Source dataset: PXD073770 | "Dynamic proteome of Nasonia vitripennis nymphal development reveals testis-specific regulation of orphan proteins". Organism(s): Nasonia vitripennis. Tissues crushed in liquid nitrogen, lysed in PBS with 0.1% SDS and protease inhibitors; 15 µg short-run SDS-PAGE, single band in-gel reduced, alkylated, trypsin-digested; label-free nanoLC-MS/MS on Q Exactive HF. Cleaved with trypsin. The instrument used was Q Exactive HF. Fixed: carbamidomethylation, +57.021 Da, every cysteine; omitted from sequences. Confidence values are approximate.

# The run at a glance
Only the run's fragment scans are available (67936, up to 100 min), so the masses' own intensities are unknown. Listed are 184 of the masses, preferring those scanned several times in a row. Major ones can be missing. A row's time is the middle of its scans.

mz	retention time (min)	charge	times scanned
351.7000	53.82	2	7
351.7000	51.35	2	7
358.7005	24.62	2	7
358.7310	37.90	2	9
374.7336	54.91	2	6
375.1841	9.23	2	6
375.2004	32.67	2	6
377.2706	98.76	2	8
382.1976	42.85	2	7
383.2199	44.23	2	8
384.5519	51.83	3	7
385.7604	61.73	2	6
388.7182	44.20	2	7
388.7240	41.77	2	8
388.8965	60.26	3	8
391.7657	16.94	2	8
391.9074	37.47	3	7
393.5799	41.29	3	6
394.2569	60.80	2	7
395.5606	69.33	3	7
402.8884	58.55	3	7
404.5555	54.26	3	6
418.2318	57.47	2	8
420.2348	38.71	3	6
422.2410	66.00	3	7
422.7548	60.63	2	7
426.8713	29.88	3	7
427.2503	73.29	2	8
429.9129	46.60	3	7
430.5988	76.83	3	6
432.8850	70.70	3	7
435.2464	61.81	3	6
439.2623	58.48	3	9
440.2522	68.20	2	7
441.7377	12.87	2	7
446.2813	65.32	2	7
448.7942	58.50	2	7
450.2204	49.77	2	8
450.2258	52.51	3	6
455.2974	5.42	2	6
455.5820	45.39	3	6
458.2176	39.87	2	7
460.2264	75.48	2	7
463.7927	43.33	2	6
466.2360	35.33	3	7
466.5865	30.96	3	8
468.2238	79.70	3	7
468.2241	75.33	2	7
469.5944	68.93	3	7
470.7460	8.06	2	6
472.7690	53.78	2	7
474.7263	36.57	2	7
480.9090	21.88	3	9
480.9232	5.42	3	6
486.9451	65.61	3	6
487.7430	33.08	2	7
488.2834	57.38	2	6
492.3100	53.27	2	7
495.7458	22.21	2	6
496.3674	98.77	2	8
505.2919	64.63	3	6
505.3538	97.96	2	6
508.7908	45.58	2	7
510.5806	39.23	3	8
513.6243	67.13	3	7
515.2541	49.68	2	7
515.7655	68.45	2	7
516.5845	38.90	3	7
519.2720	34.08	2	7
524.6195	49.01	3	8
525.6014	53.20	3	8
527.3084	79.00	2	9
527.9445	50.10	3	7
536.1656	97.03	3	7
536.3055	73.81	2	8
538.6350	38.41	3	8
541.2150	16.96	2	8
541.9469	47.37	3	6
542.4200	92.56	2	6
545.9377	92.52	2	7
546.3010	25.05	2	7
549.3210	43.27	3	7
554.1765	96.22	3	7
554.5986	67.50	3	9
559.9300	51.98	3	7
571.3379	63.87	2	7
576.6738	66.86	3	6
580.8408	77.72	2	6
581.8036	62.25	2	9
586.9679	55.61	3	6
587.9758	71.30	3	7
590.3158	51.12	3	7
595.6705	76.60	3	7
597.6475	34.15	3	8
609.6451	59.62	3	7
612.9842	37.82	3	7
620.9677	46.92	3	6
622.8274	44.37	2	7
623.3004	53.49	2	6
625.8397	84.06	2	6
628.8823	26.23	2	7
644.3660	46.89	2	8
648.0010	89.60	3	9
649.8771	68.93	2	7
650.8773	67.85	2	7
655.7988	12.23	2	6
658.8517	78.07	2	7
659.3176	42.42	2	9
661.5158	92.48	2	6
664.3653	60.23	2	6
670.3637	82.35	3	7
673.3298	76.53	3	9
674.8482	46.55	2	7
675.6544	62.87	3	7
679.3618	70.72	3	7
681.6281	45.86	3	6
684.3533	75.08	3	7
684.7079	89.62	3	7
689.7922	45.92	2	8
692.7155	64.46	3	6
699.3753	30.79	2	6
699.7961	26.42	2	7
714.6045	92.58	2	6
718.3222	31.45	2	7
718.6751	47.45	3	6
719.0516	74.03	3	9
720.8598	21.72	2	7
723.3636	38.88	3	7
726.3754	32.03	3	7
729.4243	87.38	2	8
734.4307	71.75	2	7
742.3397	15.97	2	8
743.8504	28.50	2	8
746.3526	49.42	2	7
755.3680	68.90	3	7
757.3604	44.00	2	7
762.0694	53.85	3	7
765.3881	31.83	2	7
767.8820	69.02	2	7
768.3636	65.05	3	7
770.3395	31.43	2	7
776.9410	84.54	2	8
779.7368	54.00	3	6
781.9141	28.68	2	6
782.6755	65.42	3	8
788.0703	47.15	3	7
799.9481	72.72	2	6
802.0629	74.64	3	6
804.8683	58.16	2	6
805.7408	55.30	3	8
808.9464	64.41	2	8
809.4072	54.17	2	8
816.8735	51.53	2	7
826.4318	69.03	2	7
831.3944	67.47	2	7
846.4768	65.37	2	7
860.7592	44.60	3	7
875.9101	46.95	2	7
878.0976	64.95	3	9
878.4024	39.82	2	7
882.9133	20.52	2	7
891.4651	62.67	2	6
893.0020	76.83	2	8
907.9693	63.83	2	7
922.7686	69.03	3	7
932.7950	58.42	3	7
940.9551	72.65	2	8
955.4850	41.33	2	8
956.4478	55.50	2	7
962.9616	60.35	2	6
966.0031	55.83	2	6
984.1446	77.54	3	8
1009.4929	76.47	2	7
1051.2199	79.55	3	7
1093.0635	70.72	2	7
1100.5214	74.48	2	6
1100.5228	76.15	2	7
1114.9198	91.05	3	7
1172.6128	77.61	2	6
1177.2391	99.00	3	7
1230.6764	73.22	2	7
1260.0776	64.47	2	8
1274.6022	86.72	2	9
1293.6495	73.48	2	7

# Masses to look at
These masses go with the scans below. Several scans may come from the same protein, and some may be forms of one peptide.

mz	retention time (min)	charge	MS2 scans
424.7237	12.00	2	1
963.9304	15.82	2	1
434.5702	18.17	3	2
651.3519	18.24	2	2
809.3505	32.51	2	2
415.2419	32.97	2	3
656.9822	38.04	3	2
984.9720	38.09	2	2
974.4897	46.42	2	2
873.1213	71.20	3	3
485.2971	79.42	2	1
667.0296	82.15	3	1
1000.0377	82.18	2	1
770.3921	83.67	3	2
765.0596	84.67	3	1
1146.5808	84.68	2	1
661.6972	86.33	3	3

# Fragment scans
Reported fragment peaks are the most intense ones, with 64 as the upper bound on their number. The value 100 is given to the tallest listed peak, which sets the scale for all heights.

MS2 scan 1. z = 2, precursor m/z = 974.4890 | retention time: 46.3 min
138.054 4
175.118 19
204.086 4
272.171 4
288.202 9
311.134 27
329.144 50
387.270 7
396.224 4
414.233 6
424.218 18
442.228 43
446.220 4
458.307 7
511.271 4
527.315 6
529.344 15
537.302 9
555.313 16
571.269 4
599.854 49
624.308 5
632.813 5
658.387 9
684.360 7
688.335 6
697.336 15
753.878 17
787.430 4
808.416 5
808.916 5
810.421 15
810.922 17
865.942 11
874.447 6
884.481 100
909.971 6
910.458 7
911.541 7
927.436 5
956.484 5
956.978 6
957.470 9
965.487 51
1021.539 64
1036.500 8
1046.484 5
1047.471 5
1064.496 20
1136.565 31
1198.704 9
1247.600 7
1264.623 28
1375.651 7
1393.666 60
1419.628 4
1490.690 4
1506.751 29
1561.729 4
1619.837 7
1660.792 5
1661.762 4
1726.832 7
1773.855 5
Best candidate: EAQLIEQDHPEEAAVIR
Posterior probability: 0.99
Explained peaks: y1 +R at 175.118 | y2 +I at 288.202 | y3 +V at 387.270 | y4 +A at 458.307 | y5 +A at 529.344 | y6 +E at 658.387 | y7 +E at 787.430 | y8 +P at 884.481 | y9 +H at 1021.539 | y9++ at 511.271 | y10 +D at 1136.565 | y11 +Q at 1264.623 | y11++ at 632.813 | y12 +E at 1393.666 | y12++ at 697.336 | y13 +I at 1506.751 | y13++ at 753.878 | y14 +L at 1619.837 | y14++ at 810.421 | y15++ +Q at 874.447 | y16++ +A at 909.971 | b3 +EAQ at 329.144 | b4 +L at 442.228 | b5 +I at 555.313 | b6 +E at 684.360 | b8 +QD at 927.436 | b9 +H at 1064.496 | b12 +PEE at 1419.628 | b16 at 1773.855 | y11-NH3 at 1247.600 | y11-NH3++ at 624.308 | y12-H2O at 1375.651 | y12-H2O++ at 688.335 | y15-NH3++ at 865.942 | b3-H2O at 311.134 | b4-H2O at 424.218 | b5-H2O at 537.302 | b9-H2O at 1046.484 | b9-NH3 at 1047.471 | a4 at 414.233 | a5 at 527.315 | a9 at 1036.500 | precursor-H2O++ at 965.487 | y14++ iso1 at 810.922

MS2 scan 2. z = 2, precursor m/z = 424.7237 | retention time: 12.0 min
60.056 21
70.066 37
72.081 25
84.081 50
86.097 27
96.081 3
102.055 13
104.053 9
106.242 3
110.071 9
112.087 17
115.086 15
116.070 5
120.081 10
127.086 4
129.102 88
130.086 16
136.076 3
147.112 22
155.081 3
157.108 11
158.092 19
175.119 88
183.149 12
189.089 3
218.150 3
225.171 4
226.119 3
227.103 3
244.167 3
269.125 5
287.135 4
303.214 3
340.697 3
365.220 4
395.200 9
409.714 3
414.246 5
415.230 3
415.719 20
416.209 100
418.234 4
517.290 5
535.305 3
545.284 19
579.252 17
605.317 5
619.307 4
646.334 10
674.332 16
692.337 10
Best candidate: RLSGMER
Posterior probability: 0.99
Explained peaks: y1 +R at 175.119 | y5 at 579.252 | y6 +L at 692.337 | b4 at 414.246 | b5 +M at 545.284 | b6 +E at 674.332 | y1-H2O at 157.108 | y1-NH3 at 158.092 | y2-NH3 at 287.135 | a5 at 517.290 | a6 at 646.334 | precursor-H2O++ at 415.719 | precursor-NH3++ at 416.209 | immonium L/I at 86.097 | immonium E at 102.055 | immonium M at 104.053 | immonium R-NH3 at 112.087

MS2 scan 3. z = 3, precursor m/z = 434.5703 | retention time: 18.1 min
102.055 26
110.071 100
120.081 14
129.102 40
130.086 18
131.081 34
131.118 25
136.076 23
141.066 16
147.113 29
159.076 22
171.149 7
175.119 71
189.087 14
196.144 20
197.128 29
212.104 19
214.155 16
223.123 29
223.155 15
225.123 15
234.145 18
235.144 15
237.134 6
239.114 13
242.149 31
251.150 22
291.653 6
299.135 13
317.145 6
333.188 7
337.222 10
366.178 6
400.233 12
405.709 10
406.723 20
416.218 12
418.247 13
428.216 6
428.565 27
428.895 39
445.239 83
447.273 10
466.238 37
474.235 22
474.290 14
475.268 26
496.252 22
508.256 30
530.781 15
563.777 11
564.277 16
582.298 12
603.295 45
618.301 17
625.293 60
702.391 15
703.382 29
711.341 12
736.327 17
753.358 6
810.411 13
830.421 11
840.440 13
Best candidate: QLLHVEHPNSK
Posterior probability: 0.99
Explained peaks: y1 +K at 147.113 | y2 +S at 234.145 | y4 +PN at 445.239 | y4++ at 223.123 | y5 +H at 582.298 | y5++ at 291.653 | y6 +E at 711.341 | y7 +V at 810.411 | y7++ at 405.709 | y8++ +H at 474.235 | y9++ +L at 530.781 | b2 +QL at 242.149 | y1-H2O at 129.102 | y1-NH3 at 130.086 | y4-NH3 at 428.216 | b2-NH3 at 225.123 | b3-H2O at 337.222 | b4-NH3 at 475.268 | b6-H2O at 702.391 | b6-NH3 at 703.382 | b7-NH3 at 840.440 | a2 at 214.155 | precursor-H2O+++ at 428.565 | precursor-NH3+++ at 428.895 | int(PN) at 212.104 | int(LH-CO) at 223.155 | int(HV) at 237.134 | int(LH) at 251.150 | int(PNS) at 299.135 | int(HVE) at 366.178 | immonium E at 102.055 | immonium H at 110.071

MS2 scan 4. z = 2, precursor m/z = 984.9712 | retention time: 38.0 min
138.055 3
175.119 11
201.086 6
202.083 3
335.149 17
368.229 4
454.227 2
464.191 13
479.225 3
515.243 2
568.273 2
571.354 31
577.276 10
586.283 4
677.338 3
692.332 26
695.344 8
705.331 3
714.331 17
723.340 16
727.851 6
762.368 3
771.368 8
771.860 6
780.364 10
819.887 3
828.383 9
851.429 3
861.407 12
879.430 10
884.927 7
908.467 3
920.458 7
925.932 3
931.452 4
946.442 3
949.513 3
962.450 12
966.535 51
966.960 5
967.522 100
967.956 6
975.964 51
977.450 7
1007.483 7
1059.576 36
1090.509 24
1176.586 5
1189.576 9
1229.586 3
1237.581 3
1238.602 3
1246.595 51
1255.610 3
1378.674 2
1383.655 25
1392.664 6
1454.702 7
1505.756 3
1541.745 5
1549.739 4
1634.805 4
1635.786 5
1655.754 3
Best candidate: EALNSAHGVQTFHIECR
Posterior probability: 0.99
Explained peaks: y1 +R at 175.119 | y2 +C at 335.149 | y3 +E at 464.191 | y4 +I at 577.276 | y5 +H at 714.331 | y6 +F at 861.407 | y7 +T at 962.450 | y8 +Q at 1090.509 | y9 +V at 1189.576 | y10 +G at 1246.595 | y11 +H at 1383.655 | y11++ at 692.332 | y12 +A at 1454.702 | y12++ at 727.851 | y13 +S at 1541.745 | y13++ at 771.368 | y14 +N at 1655.754 | y14++ at 828.383 | y15++ +L at 884.927 | y16++ +A at 920.458 | b2 +EA at 201.086 | b5 +LNS at 515.243 | b6 +A at 586.283 | b7 +H at 723.340 | b8 +G at 780.364 | b9 +V at 879.430 | b10 +Q at 1007.483 | b12 +TF at 1255.610 | b13 +H at 1392.664 | b14 +I at 1505.756 | b15 +E at 1634.805 | y10-NH3 at 1229.586 | y14-NH3++ at 819.887 | b6-H2O at 568.273 | b7-H2O at 705.331 | b12-H2O at 1237.581 | a7 at 695.344 | precursor-H2O++ at 975.964 | int(NS) at 202.083

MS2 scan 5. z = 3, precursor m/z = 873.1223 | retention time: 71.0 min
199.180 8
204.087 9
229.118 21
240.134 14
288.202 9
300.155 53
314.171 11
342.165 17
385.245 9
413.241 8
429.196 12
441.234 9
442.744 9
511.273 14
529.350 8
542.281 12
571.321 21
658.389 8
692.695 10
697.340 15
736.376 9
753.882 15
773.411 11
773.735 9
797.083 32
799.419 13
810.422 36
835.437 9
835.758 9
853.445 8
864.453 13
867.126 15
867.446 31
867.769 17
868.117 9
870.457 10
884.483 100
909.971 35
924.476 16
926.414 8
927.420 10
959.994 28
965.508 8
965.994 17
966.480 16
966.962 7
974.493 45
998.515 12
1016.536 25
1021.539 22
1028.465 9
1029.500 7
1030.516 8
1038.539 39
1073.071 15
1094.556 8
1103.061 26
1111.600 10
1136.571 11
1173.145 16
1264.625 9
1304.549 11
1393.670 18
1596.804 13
Against scan 1, this peptide measures about 669.38 Da heavier. The peaks in common include scan 1's y9++, y10, y11, y12, y12++, y13++, y14++ and y16++. Shifted by that mass: that scan's b3 to 998.515 (b9 here), b4 to 1111.600 (b10 here), b8 to 1596.804 (b14 here).
Best candidate: LDALEKEAQLIEQDHPEEAAVIR
Posterior probability: 0.99
Explained peaks: y2 +IR at 288.202 | y5 +AAV at 529.350 | y6 +E at 658.389 | y8 +PE at 884.483 | y8++ at 442.744 | y9 +H at 1021.539 | y9++ at 511.273 | y10 +D at 1136.571 | y11 +Q at 1264.625 | y12 +E at 1393.670 | y12++ at 697.340 | y13++ +I at 753.882 | y14++ +L at 810.422 | y16++ +AQ at 909.971 | y17++ +E at 974.493 | y18++ +K at 1038.539 | y19++ +E at 1103.061 | y21+++ +AL at 797.083 | b2 +LD at 229.118 | b3 +A at 300.155 | b4 +L at 413.241 | b5 +E at 542.281 | b7 +KE at 799.419 | b8 +A at 870.457 | b9 +Q at 998.515 | b10 +L at 1111.600 | b14 at 1596.804 | b15++ +H at 867.446 | a4 at 385.245 | int(ALE) at 314.171 | int(DALE) at 429.196

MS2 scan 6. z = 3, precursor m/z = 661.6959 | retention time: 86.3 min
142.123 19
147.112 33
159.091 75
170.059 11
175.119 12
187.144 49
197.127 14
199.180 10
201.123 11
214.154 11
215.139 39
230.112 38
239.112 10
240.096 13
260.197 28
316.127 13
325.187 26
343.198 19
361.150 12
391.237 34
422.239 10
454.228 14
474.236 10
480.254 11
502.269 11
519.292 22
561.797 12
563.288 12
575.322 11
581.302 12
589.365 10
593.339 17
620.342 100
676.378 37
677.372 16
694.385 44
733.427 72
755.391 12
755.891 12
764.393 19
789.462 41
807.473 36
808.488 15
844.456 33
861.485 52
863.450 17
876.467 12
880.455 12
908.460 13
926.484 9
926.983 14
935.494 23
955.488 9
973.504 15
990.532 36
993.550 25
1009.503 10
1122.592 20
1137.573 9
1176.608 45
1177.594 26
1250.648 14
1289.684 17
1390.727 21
Best candidate: ITQIHTIWEQLTQMLK
Posterior probability: 0.99
Explained peaks: y1 +K at 147.112 | y2 +L at 260.197 | y3 +M at 391.237 | y4 +Q at 519.292 | y5 +T at 620.342 | y6 +L at 733.427 | y7 +Q at 861.485 | y8 +E at 990.532 | y9 +W at 1176.608 | y10 +I at 1289.684 | y11 +T at 1390.727 | y12++ +H at 764.393 | y15++ +TQI at 935.494 | b2 +IT at 215.139 | b3 +Q at 343.198 | b5 +IH at 593.339 | b6 +T at 694.385 | b7 +I at 807.473 | b8 +W at 993.550 | b9 +E at 1122.592 | b9++ at 561.797 | b10 +Q at 1250.648 | y4-NH3 at 502.269 | y7-NH3 at 844.456 | y7-H2O++ at 422.239 | y8-NH3 at 973.504 | y12-H2O++ at 755.391 | y12-NH3++ at 755.891 | y14-NH3++ at 876.467 | y15-H2O++ at 926.484 | y15-NH3++ at 926.983 | b2-H2O at 197.127 | b3-H2O at 325.187 | b5-H2O at 575.322 | b6-H2O at 676.378 | b7-H2O at 789.462 | a2 at 187.144 | int(TQ) at 230.112 | int(HT) at 239.112 | int(WE) at 316.127 | int(TQM) at 361.150 | int(LTQM) at 474.236 | int(TQIH) at 480.254 | immonium W at 159.091

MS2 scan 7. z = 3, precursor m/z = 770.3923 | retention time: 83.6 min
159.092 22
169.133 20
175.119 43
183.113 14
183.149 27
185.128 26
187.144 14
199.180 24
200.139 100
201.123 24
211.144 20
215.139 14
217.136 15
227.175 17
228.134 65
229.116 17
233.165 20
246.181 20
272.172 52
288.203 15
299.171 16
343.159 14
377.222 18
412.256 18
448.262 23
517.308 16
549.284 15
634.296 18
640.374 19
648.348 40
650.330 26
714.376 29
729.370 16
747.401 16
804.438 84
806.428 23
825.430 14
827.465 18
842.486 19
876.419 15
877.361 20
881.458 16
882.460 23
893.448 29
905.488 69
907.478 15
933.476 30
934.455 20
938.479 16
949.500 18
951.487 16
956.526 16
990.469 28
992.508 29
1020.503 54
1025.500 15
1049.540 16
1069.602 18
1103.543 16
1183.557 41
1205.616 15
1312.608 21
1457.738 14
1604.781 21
Best candidate: ILQQTDSLEM[Oxidation]DLTGVMTLQR isolated at M+1
Posterior probability: 0.85
Could also be: anything else, probability 0.15
Explained peaks: y1 +R at 175.119 | y4 +TLQ at 517.308 | y5 +M at 648.348 | y7 +GV at 804.438 | y8 +T at 905.488 | b2 +IL at 227.175 | b8-NH3 at 882.460 | a2 at 199.180

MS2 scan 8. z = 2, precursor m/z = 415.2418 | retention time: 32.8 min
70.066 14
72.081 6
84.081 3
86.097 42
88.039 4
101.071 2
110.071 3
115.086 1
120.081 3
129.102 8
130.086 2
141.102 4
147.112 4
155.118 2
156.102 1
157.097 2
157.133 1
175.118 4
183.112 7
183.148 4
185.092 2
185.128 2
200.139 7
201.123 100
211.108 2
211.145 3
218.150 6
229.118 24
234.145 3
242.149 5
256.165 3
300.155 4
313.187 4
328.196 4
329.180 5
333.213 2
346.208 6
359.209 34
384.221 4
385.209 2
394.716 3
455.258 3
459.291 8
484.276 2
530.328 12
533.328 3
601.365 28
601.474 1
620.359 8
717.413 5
Best candidate: DLAAIQAK
Posterior probability: 0.99
Explained peaks: y1 +K at 147.112 | y2 +A at 218.150 | y3 +Q at 346.208 | y4 +I at 459.291 | y5 +A at 530.328 | y6 +A at 601.365 | b2 +DL at 229.118 | b3 +A at 300.155 | b5 +AI at 484.276 | y1-H2O at 129.102 | y1-NH3 at 130.086 | y2-H2O at 200.139 | y3-H2O at 328.196 | y3-NH3 at 329.180 | b2-H2O at 211.108 | a1 at 88.039 | a2 at 201.123 | int(LA-CO) at 157.133 | int(LA) at 185.128 | int(IQ) at 242.149 | int(LAA) at 256.165 | int(AIQ) at 313.187 | int(AAIQ) at 384.221 | immonium K-NH3 at 84.081 | immonium L/I at 86.097 | immonium Q at 101.071
Looks chimeric with: LPSSLVSK (2+), giving b2 at 211.145 | y2 at 234.145 | y3 at 333.213 | b4 at 385.209 | y5 at 533.328 | y6 at 620.359 | y7 at 717.413

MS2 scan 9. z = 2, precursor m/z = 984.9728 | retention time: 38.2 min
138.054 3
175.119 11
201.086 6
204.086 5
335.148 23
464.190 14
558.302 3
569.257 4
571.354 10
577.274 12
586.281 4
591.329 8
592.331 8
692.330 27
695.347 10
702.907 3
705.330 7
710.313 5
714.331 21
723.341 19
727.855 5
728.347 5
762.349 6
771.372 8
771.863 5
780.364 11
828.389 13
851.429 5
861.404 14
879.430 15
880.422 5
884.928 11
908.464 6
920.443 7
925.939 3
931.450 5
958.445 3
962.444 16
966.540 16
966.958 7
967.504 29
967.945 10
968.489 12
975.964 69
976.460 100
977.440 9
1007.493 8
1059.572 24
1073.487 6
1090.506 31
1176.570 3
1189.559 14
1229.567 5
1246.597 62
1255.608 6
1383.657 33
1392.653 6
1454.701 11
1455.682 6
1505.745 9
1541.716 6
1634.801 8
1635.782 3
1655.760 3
The same precursor as scan 4 and at about the same time. The peaks in common include scan 4's y12, y12++, y13, y13++, y14, y14++, y15++ and y16++.
Best candidate: EALNSAHGVQTFHIECR
Posterior probability: 0.99
Explained peaks: y1 +R at 175.119 | y2 +C at 335.148 | y3 +E at 464.190 | y4 +I at 577.274 | y5 +H at 714.331 | y6 +F at 861.404 | y7 +T at 962.444 | y8 +Q at 1090.506 | y9 +V at 1189.559 | y10 +G at 1246.597 | y11 +H at 1383.657 | y11++ at 692.330 | y12 +A at 1454.701 | y12++ at 727.855 | y13 +S at 1541.716 | y13++ at 771.372 | y14 +N at 1655.760 | y14++ at 828.389 | y15++ +L at 884.928 | y16++ +A at 920.443 | b2 +EA at 201.086 | b6 at 586.281 | b7 +H at 723.341 | b8 +G at 780.364 | b9 +V at 879.430 | b10 +Q at 1007.493 | b12 +TF at 1255.608 | b13 +H at 1392.653 | b14 +I at 1505.745 | b15 +E at 1634.801 | y8-NH3 at 1073.487 | y10-NH3 at 1229.567 | b6-NH3 at 569.257 | b7-H2O at 705.330 | b8-H2O at 762.349 | a7 at 695.347 | a9 at 851.429 | precursor-H2O++ at 975.964 | precursor-NH3++ at 976.460

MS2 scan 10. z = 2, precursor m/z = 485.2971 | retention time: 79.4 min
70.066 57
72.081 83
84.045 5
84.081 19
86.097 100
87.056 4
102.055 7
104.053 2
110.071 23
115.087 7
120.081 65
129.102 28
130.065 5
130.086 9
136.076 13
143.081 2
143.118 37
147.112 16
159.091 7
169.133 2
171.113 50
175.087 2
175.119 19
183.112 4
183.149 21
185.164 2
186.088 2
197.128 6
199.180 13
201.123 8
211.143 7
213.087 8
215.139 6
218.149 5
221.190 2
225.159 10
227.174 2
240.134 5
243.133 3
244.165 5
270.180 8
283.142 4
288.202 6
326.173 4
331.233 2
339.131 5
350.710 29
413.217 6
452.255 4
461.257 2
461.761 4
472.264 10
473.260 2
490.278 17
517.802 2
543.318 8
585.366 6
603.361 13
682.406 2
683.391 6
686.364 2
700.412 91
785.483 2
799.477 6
Best candidate: no peptide assigned

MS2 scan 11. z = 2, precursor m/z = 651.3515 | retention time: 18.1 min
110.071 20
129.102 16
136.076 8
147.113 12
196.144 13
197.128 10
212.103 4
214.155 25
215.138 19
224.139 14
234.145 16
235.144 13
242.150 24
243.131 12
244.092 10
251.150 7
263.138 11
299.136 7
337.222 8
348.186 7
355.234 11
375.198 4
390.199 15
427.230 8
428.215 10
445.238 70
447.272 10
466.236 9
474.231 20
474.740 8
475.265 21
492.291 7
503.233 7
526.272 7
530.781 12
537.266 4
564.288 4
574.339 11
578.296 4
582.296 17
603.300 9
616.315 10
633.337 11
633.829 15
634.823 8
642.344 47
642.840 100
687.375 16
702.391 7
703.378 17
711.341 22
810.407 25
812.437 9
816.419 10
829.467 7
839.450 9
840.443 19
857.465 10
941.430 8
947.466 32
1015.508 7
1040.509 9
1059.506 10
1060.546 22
Same neutral mass as scan 3, in a different charge state and at about the same time. The peaks in common include that scan's y1, y2, y4, y5, y6, y7, y8++ and y9++.
Best candidate: QLLHVEHPNSK
Posterior probability: 0.99
Explained peaks: y1 +K at 147.113 | y2 +S at 234.145 | y3 +N at 348.186 | y4 +P at 445.238 | y5 +H at 582.296 | y6 +E at 711.341 | y7 +V at 810.407 | y8 +H at 947.466 | y8++ at 474.231 | y9 +L at 1060.546 | y9++ at 530.781 | b2 +QL at 242.150 | b3 +L at 355.234 | b4 +H at 492.291 | b7 +VEH at 857.465 | b10++ +PNS at 578.296 | y1-H2O at 129.102 | y4-H2O at 427.230 | y4-NH3 at 428.215 | y5-H2O at 564.288 | b2-H2O at 224.139 | b3-H2O at 337.222 | b4-NH3 at 475.265 | b5-NH3 at 574.339 | b6-H2O at 702.391 | b6-NH3 at 703.378 | b7-H2O at 839.450 | b7-NH3 at 840.443 | b9-NH3++ at 526.272 | a2 at 214.155 | a7 at 829.467 | precursor-H2O++ at 642.344 | precursor-NH3++ at 642.840 | int(PN) at 212.103 | int(LH) at 251.150 | int(PNS) at 299.136 | int(HVEH) at 503.233 | immonium H at 110.071

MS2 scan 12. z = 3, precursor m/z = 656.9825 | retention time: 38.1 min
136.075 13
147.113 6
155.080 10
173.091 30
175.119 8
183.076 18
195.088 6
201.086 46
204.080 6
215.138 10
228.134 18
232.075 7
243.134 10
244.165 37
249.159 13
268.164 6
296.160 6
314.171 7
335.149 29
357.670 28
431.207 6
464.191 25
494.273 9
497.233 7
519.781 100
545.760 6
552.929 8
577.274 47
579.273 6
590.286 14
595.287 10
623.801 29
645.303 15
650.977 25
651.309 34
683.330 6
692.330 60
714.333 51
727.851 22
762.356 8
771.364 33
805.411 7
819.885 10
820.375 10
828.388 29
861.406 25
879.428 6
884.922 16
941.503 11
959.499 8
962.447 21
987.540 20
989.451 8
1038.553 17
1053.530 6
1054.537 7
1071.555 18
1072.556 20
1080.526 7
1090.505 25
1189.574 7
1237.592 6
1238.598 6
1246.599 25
Same neutral mass as scan 4, in a different charge state and at about the same time. Recurring here: scan 4's y8, y9, y10, y11++, y12++, y13++, y14++ and y15++.
Best candidate: EALNSAHGVQTFHIECR
Posterior probability: 0.99
Explained peaks: y1 +R at 175.119 | y2 +C at 335.149 | y3 +E at 464.191 | y4 +I at 577.274 | y5 +H at 714.333 | y5++ at 357.670 | y6 +F at 861.406 | y6++ at 431.207 | y7 +T at 962.447 | y8 +Q at 1090.505 | y8++ at 545.760 | y9 +V at 1189.574 | y9++ at 595.287 | y10 +G at 1246.599 | y10++ at 623.801 | y11++ +H at 692.330 | y12++ +A at 727.851 | y13++ +S at 771.364 | y14++ +N at 828.388 | y15++ +L at 884.922 | y15+++ at 590.286 | b2 +EA at 201.086 | b3 +L at 314.171 | b9 at 879.428 | y11-H2O++ at 683.330 | b2-H2O at 183.076 | b3-H2O at 296.160 | b5-H2O at 497.233 | b8-H2O at 762.356 | b12-H2O at 1237.592 | a2 at 173.091 | precursor-H2O+++ at 650.977 | precursor-NH3+++ at 651.309 | int(HG) at 195.088 | int(IE-CO) at 215.138 | int(LN) at 228.134 | int(IE) at 243.134 | b12-H2O iso1 at 1238.598

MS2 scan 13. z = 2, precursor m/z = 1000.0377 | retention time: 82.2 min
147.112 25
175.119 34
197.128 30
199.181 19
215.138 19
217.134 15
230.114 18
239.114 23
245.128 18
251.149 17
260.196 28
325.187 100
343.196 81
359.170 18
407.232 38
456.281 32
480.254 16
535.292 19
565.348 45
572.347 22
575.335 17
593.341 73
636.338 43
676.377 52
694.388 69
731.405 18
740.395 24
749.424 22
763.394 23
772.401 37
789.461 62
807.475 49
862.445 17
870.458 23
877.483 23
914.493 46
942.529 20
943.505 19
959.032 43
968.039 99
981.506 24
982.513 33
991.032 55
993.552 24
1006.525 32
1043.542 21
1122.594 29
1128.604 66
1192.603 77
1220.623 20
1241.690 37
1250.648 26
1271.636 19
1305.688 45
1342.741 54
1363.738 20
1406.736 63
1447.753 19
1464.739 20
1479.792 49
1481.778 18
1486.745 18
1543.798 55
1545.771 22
Compared with scan 6, this peptide measures about 15.99 Da heavier. Shared peaks include that scan's b5, b6, b7, b8, b9, b10, y1 and y2. Moved by the same mass: that scan's y3 to 407.232, y4 to 535.292, y5 to 636.338, y6 to 749.424, y7 to 877.483.
Best candidate: ITQIHTIWEQLTQM[Oxidation]LK
Posterior probability: 0.99
Explained peaks: y1 +K at 147.112 | y2 +L at 260.196 | y3 +M[Oxidation] at 407.232 | y4 +Q at 535.292 | y5 +T at 636.338 | y6 +L at 749.424 | y7 +Q at 877.483 | y8 +E at 1006.525 | y9 +W at 1192.603 | y10 +I at 1305.688 | y11 +T at 1406.736 | y12 +H at 1543.798 | y12++ at 772.401 | b2 +IT at 215.138 | b3 +Q at 343.196 | b4 +I at 456.281 | b5 +H at 593.341 | b6 +T at 694.388 | b7 +I at 807.475 | b8 +W at 993.552 | b9 +E at 1122.594 | b10 +Q at 1250.648 | b11 +L at 1363.738 | y6-H2O at 731.405 | y8-CH4SO at 942.529 | y9-CH4SO at 1128.604 | y10-CH4SO at 1241.690 | y11-CH4SO at 1342.741 | y12-CH4SO at 1479.792 | y12-H2O++ at 763.394 | b2-H2O at 197.128 | b3-H2O at 325.187 | b5-H2O at 575.335 | b6-H2O at 676.377 | b7-H2O at 789.461 | b12-NH3 at 1447.753 | a5 at 565.348 | precursor-CH4SO++ at 968.039 | precursor-H2O++ at 991.032 | int(TQ) at 230.114 | int(HT) at 239.114 | int(IH) at 251.149 | int(TQIH) at 480.254

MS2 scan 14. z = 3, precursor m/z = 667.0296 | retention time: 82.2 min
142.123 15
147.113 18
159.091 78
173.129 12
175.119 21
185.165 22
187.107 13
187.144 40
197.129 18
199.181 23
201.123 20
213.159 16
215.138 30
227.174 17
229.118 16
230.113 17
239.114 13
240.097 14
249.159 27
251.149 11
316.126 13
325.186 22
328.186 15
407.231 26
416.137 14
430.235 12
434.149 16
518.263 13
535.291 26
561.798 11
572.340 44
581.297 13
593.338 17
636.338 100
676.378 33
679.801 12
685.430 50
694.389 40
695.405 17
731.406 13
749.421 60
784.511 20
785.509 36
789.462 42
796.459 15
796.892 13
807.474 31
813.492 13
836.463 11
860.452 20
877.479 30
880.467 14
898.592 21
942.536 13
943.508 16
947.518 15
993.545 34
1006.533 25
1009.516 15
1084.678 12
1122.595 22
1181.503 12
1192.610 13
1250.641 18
The same neutral mass as scan 13, in a different charge state and at about the same time. Recurring here: that scan's y1, y3, y4, y5, y6, y7, y8 and y9.
Best candidate: ITQIHTIWEQLTQM[Oxidation]LK
Posterior probability: 0.99
Explained peaks: y1 +K at 147.113 | y3 +M[Oxidation]L at 407.231 | y4 +Q at 535.291 | y5 +T at 636.338 | y6 +L at 749.421 | y7 +Q at 877.479 | y8 +E at 1006.533 | y9 +W at 1192.610 | y15++ at 943.508 | b2 +IT at 215.138 | b5 +QIH at 593.338 | b6 +T at 694.389 | b7 +I at 807.474 | b8 +W at 993.545 | b9 +E at 1122.595 | b9++ at 561.798 | b10 +Q at 1250.641 | y4-NH3 at 518.263 | y5-CH4SO at 572.340 | y6-H2O at 731.406 | y7-NH3 at 860.452 | y7-H2O++ at 430.235 | b2-H2O at 197.129 | b3-H2O at 325.186 | b6-H2O at 676.378 | b7-H2O at 789.462 | a2 at 187.144 | int(TQ) at 230.113 | int(HT) at 239.114 | int(IH) at 251.149 | immonium W at 159.091

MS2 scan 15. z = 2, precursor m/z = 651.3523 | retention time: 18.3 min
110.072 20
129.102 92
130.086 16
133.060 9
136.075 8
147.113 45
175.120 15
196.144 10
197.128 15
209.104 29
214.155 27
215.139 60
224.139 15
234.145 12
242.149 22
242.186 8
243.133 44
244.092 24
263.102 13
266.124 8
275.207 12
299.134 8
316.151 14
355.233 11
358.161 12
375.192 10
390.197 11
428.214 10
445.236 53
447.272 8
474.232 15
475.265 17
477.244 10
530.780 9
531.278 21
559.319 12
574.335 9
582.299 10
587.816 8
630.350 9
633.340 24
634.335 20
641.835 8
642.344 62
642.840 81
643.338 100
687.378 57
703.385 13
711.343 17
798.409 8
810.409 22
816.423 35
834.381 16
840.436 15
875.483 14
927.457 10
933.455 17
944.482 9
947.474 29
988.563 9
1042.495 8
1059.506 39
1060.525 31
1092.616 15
Same neutral mass as scan 3, in a different charge state and at about the same time. Shared peaks include that scan's b2, y1, y2, y4, y5, y6, y7 and y9++.
Best candidate: QLLHVEHPNSK
Posterior probability: 0.99
Explained peaks: y1 +K at 147.113 | y2 +S at 234.145 | y4 +PN at 445.236 | y5 +H at 582.299 | y6 +E at 711.343 | y7 +V at 810.409 | y8 +H at 947.474 | y9++ +L at 530.780 | b2 +QL at 242.149 | b3 +L at 355.233 | y1-H2O at 129.102 | y1-NH3 at 130.086 | y4-NH3 at 428.214 | b2-H2O at 224.139 | b4-NH3 at 475.265 | b5-NH3 at 574.335 | b7-NH3 at 840.436 | a2 at 214.155 | precursor-H2O++ at 642.344 | precursor-NH3++ at 642.840 | int(PNS) at 299.134 | immonium H at 110.072 | precursor-NH3++ iso1 at 643.338

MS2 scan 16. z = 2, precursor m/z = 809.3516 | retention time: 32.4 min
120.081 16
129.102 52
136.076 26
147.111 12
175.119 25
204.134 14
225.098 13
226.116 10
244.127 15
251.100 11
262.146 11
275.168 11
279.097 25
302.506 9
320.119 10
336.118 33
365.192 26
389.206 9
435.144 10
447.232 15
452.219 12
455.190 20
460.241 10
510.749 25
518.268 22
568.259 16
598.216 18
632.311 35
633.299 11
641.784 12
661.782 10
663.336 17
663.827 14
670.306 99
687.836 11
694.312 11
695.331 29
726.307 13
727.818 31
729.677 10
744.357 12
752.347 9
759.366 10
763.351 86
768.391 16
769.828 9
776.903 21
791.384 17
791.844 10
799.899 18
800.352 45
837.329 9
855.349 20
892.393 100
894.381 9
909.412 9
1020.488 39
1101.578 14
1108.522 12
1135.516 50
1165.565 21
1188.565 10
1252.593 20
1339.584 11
Best candidate: YDGFDKEMNANASR
Posterior probability: 0.99
Explained peaks: y1 +R at 175.119 | y4 +NAS at 447.232 | y5 +A at 518.268 | y6 +N at 632.311 | y7 +M at 763.351 | y8 +E at 892.393 | y9 +K at 1020.488 | y9++ at 510.749 | y10 +D at 1135.516 | y10++ at 568.259 | y12++ +GF at 670.306 | y13++ +D at 727.818 | b2 +YD at 279.097 | b3 +G at 336.118 | b5 +FD at 598.216 | b6 +K at 726.307 | b7 +E at 855.349 | a2 at 251.100 | precursor-H2O++ at 800.352 | int(DK) at 244.127 | immonium F at 120.081 | immonium Y at 136.076

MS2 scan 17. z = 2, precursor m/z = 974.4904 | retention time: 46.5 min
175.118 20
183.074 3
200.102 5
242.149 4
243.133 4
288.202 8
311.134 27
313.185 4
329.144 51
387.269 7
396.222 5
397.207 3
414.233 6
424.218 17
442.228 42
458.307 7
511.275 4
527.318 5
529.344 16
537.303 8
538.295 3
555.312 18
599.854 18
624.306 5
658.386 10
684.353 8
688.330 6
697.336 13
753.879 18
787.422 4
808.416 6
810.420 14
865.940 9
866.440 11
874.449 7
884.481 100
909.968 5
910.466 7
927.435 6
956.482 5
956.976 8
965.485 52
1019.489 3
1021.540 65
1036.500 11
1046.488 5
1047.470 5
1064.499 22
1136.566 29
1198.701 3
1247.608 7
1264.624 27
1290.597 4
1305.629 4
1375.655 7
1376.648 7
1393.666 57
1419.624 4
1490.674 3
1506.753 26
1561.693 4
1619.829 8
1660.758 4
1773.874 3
The same precursor as scan 1 and at about the same time. The peaks in common include scan 1's y12, y12++, y13, y13++, y14, y14++, y15++ and y16++.
Best candidate: EAQLIEQDHPEEAAVIR
Posterior probability: 0.99
Explained peaks: y1 +R at 175.118 | y2 +I at 288.202 | y3 +V at 387.269 | y4 +A at 458.307 | y5 +A at 529.344 | y6 +E at 658.386 | y7 +E at 787.422 | y8 +P at 884.481 | y9 +H at 1021.540 | y9++ at 511.275 | y10 +D at 1136.566 | y11 +Q at 1264.624 | y12 +E at 1393.666 | y12++ at 697.336 | y13 +I at 1506.753 | y13++ at 753.879 | y14 +L at 1619.829 | y14++ at 810.420 | y15++ +Q at 874.449 | y16++ +A at 909.968 | b3 +EAQ at 329.144 | b4 +L at 442.228 | b5 +I at 555.312 | b6 +E at 684.353 | b8 +QD at 927.435 | b9 +H at 1064.499 | b11 +PE at 1290.597 | b12 +E at 1419.624 | b13 +A at 1490.674 | b16 +AVI at 1773.874 | y11-NH3 at 1247.608 | y11-NH3++ at 624.306 | y12-H2O at 1375.655 | y12-NH3 at 1376.648 | y12-H2O++ at 688.330 | y15-NH3++ at 865.940 | b2-H2O at 183.074 | b3-H2O at 311.134 | b4-H2O at 424.218 | b5-H2O at 537.303 | b9-H2O at 1046.488 | b9-NH3 at 1047.470 | a4 at 414.233 | a5 at 527.318 | a9 at 1036.500 | precursor-H2O++ at 965.485 | int(AQ) at 200.102 | int(QL) at 242.149 | int(IE) at 243.133 | int(AQL) at 313.185 | y15-NH3++ iso1 at 866.440 | y16++ iso1 at 910.466

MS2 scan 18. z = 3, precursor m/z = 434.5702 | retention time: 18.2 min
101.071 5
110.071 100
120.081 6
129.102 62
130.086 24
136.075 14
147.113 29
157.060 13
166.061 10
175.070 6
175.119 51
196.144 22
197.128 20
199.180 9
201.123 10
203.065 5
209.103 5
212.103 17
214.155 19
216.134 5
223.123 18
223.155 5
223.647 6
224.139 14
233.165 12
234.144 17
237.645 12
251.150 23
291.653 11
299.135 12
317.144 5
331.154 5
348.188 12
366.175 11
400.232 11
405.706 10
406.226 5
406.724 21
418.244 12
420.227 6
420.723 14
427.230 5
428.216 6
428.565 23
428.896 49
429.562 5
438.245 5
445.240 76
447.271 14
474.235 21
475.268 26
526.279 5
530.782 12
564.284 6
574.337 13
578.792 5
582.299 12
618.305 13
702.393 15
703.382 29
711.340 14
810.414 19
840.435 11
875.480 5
Same precursor as scan 3 and at about the same time. Recurring here: that scan's y4++, y5, y5++, y6, y7, y7++, y8++ and y9++.
Best candidate: QLLHVEHPNSK
Posterior probability: 0.99
Explained peaks: y1 +K at 147.113 | y2 +S at 234.144 | y3 +N at 348.188 | y4 +P at 445.240 | y4++ at 223.123 | y5 +H at 582.299 | y5++ at 291.653 | y6 +E at 711.340 | y7 +V at 810.414 | y7++ at 405.706 | y8++ +H at 474.235 | y9++ +L at 530.782 | y1-H2O at 129.102 | y1-NH3 at 130.086 | y2-H2O at 216.134 | y4-H2O at 427.230 | y4-NH3 at 428.216 | y5-H2O at 564.284 | b2-H2O at 224.139 | b4-NH3 at 475.268 | b4-H2O++ at 237.645 | b5-NH3 at 574.337 | b6-H2O at 702.393 | b6-NH3 at 703.382 | b7-NH3 at 840.435 | b7-H2O++ at 420.227 | b7-NH3++ at 420.723 | a1 at 101.071 | a2 at 214.155 | precursor-H2O+++ at 428.565 | precursor-NH3+++ at 428.896 | int(PN) at 212.103 | int(LH-CO) at 223.155 | int(LH) at 251.150 | int(PNS) at 299.135 | int(HVE) at 366.175 | immonium H at 110.071

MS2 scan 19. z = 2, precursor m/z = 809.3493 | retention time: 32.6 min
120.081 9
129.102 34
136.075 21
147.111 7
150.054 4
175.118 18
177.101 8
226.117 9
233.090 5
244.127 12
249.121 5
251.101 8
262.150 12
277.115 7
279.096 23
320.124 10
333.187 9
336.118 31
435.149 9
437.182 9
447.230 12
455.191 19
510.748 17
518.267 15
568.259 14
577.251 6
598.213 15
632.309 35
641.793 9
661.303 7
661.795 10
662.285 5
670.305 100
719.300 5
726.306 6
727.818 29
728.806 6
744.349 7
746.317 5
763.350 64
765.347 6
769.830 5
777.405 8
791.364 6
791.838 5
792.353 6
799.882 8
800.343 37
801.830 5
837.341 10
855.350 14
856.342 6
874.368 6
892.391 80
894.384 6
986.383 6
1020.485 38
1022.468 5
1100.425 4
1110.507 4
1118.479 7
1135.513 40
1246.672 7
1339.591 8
Same precursor as scan 16 and at about the same time. Shared peaks include scan 16's y7, y8, y9, y9++, y10, y10++, y12++ and y13++.
Best candidate: YDGFDKEMNANASR
Posterior probability: 0.99
Explained peaks: y1 +R at 175.118 | y2 +S at 262.150 | y3 +A at 333.187 | y4 +N at 447.230 | y5 +A at 518.267 | y6 +N at 632.309 | y7 +M at 763.350 | y8 +E at 892.391 | y9 +K at 1020.485 | y9++ at 510.748 | y10 +D at 1135.513 | y10++ at 568.259 | y11++ +F at 641.793 | y12 +G at 1339.591 | y12++ at 670.305 | y13++ +D at 727.818 | b2 +YD at 279.096 | b3 +G at 336.118 | b5 +FD at 598.213 | b6 +K at 726.306 | b7 +E at 855.350 | b8 +M at 986.383 | b9 +N at 1100.425 | y7-NH3 at 746.317 | y10-NH3 at 1118.479 | y12-H2O++ at 661.303 | y12-NH3++ at 661.795 | y13-NH3++ at 719.300 | b7-H2O at 837.341 | a2 at 251.101 | precursor-H2O++ at 800.343 | int(DK) at 244.127 | int(DGF) at 320.124 | int(DGFD) at 435.149 | immonium F at 120.081 | immonium Y at 136.075

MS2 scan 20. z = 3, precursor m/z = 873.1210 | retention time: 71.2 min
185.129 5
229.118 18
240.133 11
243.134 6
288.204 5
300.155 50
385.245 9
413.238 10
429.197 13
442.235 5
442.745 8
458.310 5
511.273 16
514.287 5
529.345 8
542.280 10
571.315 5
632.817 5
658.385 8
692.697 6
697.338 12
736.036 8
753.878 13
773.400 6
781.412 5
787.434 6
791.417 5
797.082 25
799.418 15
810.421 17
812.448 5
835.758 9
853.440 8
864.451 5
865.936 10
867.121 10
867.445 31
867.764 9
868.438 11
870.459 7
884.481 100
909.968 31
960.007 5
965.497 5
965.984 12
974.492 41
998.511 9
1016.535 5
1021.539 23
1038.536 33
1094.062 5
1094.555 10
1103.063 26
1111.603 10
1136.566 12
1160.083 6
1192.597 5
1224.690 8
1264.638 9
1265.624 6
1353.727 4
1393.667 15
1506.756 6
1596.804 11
Same precursor as scan 5 and at about the same time. Recurring here: scan 5's y12++, y13++, y14++, y16++, y17++, y18++, y19++ and y21+++.
Best candidate: LDALEKEAQLIEQDHPEEAAVIR
Posterior probability: 0.99
Explained peaks: y2 +IR at 288.204 | y4 +AV at 458.310 | y5 +A at 529.345 | y6 +E at 658.385 | y7 +E at 787.434 | y8 +P at 884.481 | y8++ at 442.745 | y9 +H at 1021.539 | y9++ at 511.273 | y10 +D at 1136.566 | y11 +Q at 1264.638 | y11++ at 632.817 | y12 +E at 1393.667 | y12++ at 697.338 | y13 +I at 1506.756 | y13++ at 753.878 | y14++ +L at 810.421 | y16++ +AQ at 909.968 | y17++ +E at 974.492 | y18++ +K at 1038.536 | y19++ +E at 1103.063 | y20+++ +L at 773.400 | y21+++ +A at 797.082 | b2 +LD at 229.118 | b3 +A at 300.155 | b4 +L at 413.238 | b5 +E at 542.280 | b7 +KE at 799.418 | b8 +A at 870.459 | b9 +Q at 998.511 | b10 +L at 1111.603 | b11 +I at 1224.690 | b12 +E at 1353.727 | b14 +QD at 1596.804 | b15++ +H at 867.445 | y15-NH3++ at 865.936 | y17-NH3++ at 965.984 | y19-H2O++ at 1094.062 | b7-H2O at 781.412 | a4 at 385.245 | a5 at 514.287 | precursor-H2O+++ at 867.121 | int(AL) at 185.129 | int(LE) at 243.134 | int(DALE) at 429.197 | y19-H2O++ iso1 at 1094.555

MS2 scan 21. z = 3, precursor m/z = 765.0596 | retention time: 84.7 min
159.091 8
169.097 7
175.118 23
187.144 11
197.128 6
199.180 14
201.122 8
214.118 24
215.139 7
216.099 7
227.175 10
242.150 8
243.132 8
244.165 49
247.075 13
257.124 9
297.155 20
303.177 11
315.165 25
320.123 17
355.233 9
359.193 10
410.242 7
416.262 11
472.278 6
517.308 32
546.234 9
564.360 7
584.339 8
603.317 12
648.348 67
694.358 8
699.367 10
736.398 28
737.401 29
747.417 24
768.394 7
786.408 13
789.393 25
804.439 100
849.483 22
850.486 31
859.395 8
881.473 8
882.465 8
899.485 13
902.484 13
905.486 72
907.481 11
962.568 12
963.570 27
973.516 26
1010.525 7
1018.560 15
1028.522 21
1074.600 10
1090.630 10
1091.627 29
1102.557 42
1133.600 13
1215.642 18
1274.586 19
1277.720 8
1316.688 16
Best candidate: ILQQTDSLEMDLTGVMTLQR isolated at M+1
Posterior probability: 0.99
Explained peaks: y1 +R at 175.118 | y2 +Q at 303.177 | y3 +L at 416.262 | y4 +T at 517.308 | y5 +M at 648.348 | y6 +V at 747.417 | y7 +G at 804.439 | y8 +T at 905.486 | y9 +L at 1018.560 | y10 +D at 1133.600 | b2 +IL at 227.175 | b3 +Q at 355.233 | b5 +QT at 584.339 | b6 +D at 699.367 | b8 +SL at 899.485 | b9 +E at 1028.522 | b11 +MD at 1274.586 | b7-H2O at 768.394 | b8-H2O at 881.473 | b8-NH3 at 882.465 | a2 at 199.180 | int(LT-CO) at 187.144 | int(LT-H2O) at 197.128 | int(SL) at 201.122 | int(LT) at 215.139 | int(LQ) at 242.150 | int(LE) at 243.132 | int(MD) at 247.075 | int(QQ) at 257.124

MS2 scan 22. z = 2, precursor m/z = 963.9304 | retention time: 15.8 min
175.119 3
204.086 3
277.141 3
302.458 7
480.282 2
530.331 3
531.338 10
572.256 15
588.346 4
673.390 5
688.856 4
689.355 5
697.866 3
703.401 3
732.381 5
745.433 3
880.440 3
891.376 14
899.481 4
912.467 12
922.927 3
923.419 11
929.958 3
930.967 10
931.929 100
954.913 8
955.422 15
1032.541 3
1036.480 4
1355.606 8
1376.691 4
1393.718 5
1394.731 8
Best candidate: HRYDGFDKEM[Oxidation]NANASR
Posterior probability: 0.60
Could also be: anything else, probability 0.40
Explained peaks: y1 +R at 175.119 | y9 at 1036.480 | y12 +GFD at 1355.606 | b4 at 572.256 | b7 +GFD at 891.376 | b2-NH3 at 277.141 | precursor-CH4SO++ at 931.929 | precursor-H2O++ at 954.913 | precursor-NH3++ at 955.422

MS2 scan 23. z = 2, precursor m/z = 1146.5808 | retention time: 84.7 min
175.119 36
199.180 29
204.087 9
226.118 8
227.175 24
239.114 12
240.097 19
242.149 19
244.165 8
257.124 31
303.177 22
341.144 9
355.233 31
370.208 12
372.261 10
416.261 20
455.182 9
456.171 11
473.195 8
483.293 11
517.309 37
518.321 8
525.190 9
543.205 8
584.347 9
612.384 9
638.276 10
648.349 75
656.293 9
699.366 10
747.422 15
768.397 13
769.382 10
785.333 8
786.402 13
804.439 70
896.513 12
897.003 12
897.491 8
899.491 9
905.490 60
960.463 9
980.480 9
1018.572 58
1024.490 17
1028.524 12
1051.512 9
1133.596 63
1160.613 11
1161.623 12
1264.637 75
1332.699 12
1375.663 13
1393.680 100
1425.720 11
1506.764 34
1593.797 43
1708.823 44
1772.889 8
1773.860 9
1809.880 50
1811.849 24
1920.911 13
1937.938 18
Best candidate: ILQQTDSLEMDLTGVMTLQR
Posterior probability: 0.99
Explained peaks: y1 +R at 175.119 | y2 +Q at 303.177 | y3 +L at 416.261 | y4 +T at 517.309 | y5 +M at 648.349 | y6 +V at 747.422 | y7 +G at 804.439 | y8 +T at 905.490 | y9 +L at 1018.572 | y10 +D at 1133.596 | y11 +M at 1264.637 | y12 +E at 1393.680 | y13 +L at 1506.764 | y14 +S at 1593.797 | y15 +D at 1708.823 | y16 +T at 1809.880 | y17 +Q at 1937.938 | b2 +IL at 227.175 | b3 +Q at 355.233 | b4 +Q at 483.293 | b6 +TD at 699.366 | b7 +S at 786.402 | b8 +L at 899.491 | b9 +E at 1028.524 | y12-H2O at 1375.663 | y17-NH3 at 1920.911 | y17-H2O++ at 960.463 | y18-H2O++ at 1024.490 | a2 at 199.180 | int(LQ) at 242.149 | int(QQ) at 257.124 | int(LQQ) at 370.208 | int(QQTD) at 473.195

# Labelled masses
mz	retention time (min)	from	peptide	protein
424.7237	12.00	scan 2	RLSGMER	Spectrin beta chain (A0A7M7QK87)
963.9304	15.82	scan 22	HRYDGFDKEM[Oxidation]NANASR (uncertain)	Spectrin beta chain (A0A7M7QK87), if the peptide is right
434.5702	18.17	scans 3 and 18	QLLHVEHPNSK	Spectrin beta chain (A0A7M7QK87)
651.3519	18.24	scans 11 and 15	QLLHVEHPNSK	Spectrin beta chain (A0A7M7QK87)
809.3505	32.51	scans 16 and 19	YDGFDKEMNANASR	Spectrin beta chain (A0A7M7QK87)
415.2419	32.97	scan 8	DLAAIQAK	Spectrin beta chain (A0A7M7QK87)
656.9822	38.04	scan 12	EALNSAHGVQTFHIECR	Spectrin beta chain (A0A7M7QK87)
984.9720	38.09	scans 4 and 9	EALNSAHGVQTFHIECR	Spectrin beta chain (A0A7M7QK87)
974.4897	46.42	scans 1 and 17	EAQLIEQDHPEEAAVIR	Spectrin beta chain (A0A7M7QK87)
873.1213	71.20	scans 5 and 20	LDALEKEAQLIEQDHPEEAAVIR	Spectrin beta chain (A0A7M7QK87)
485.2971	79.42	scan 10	not assigned	-
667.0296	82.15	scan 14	ITQIHTIWEQLTQM[Oxidation]LK	Spectrin beta chain (A0A7M7QK87)
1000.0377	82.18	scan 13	ITQIHTIWEQLTQM[Oxidation]LK	Spectrin beta chain (A0A7M7QK87)
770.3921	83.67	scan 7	ILQQTDSLEM[Oxidation]DLTGVMTLQR isolated at M+1	Spectrin beta chain (A0A7M7QK87)
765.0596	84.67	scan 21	ILQQTDSLEMDLTGVMTLQR isolated at M+1	Spectrin beta chain (A0A7M7QK87)
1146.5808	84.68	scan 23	ILQQTDSLEMDLTGVMTLQR	Spectrin beta chain (A0A7M7QK87)
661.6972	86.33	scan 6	ITQIHTIWEQLTQMLK	Spectrin beta chain (A0A7M7QK87)

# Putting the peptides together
- Scans 1, 2, 3, 4, 5, 6, 7, 8, 9, 11, 12, 13, 14, 15, 16, 17, 18, 19, 20, 21 and 23: 9 peptides of Spectrin beta chain (A0A7M7QK87). These scans cover residues 887-900, 910-920, 945-961, 973-1030 and 1033-1048 of its 2313 residues. Scan 22 may belong here too.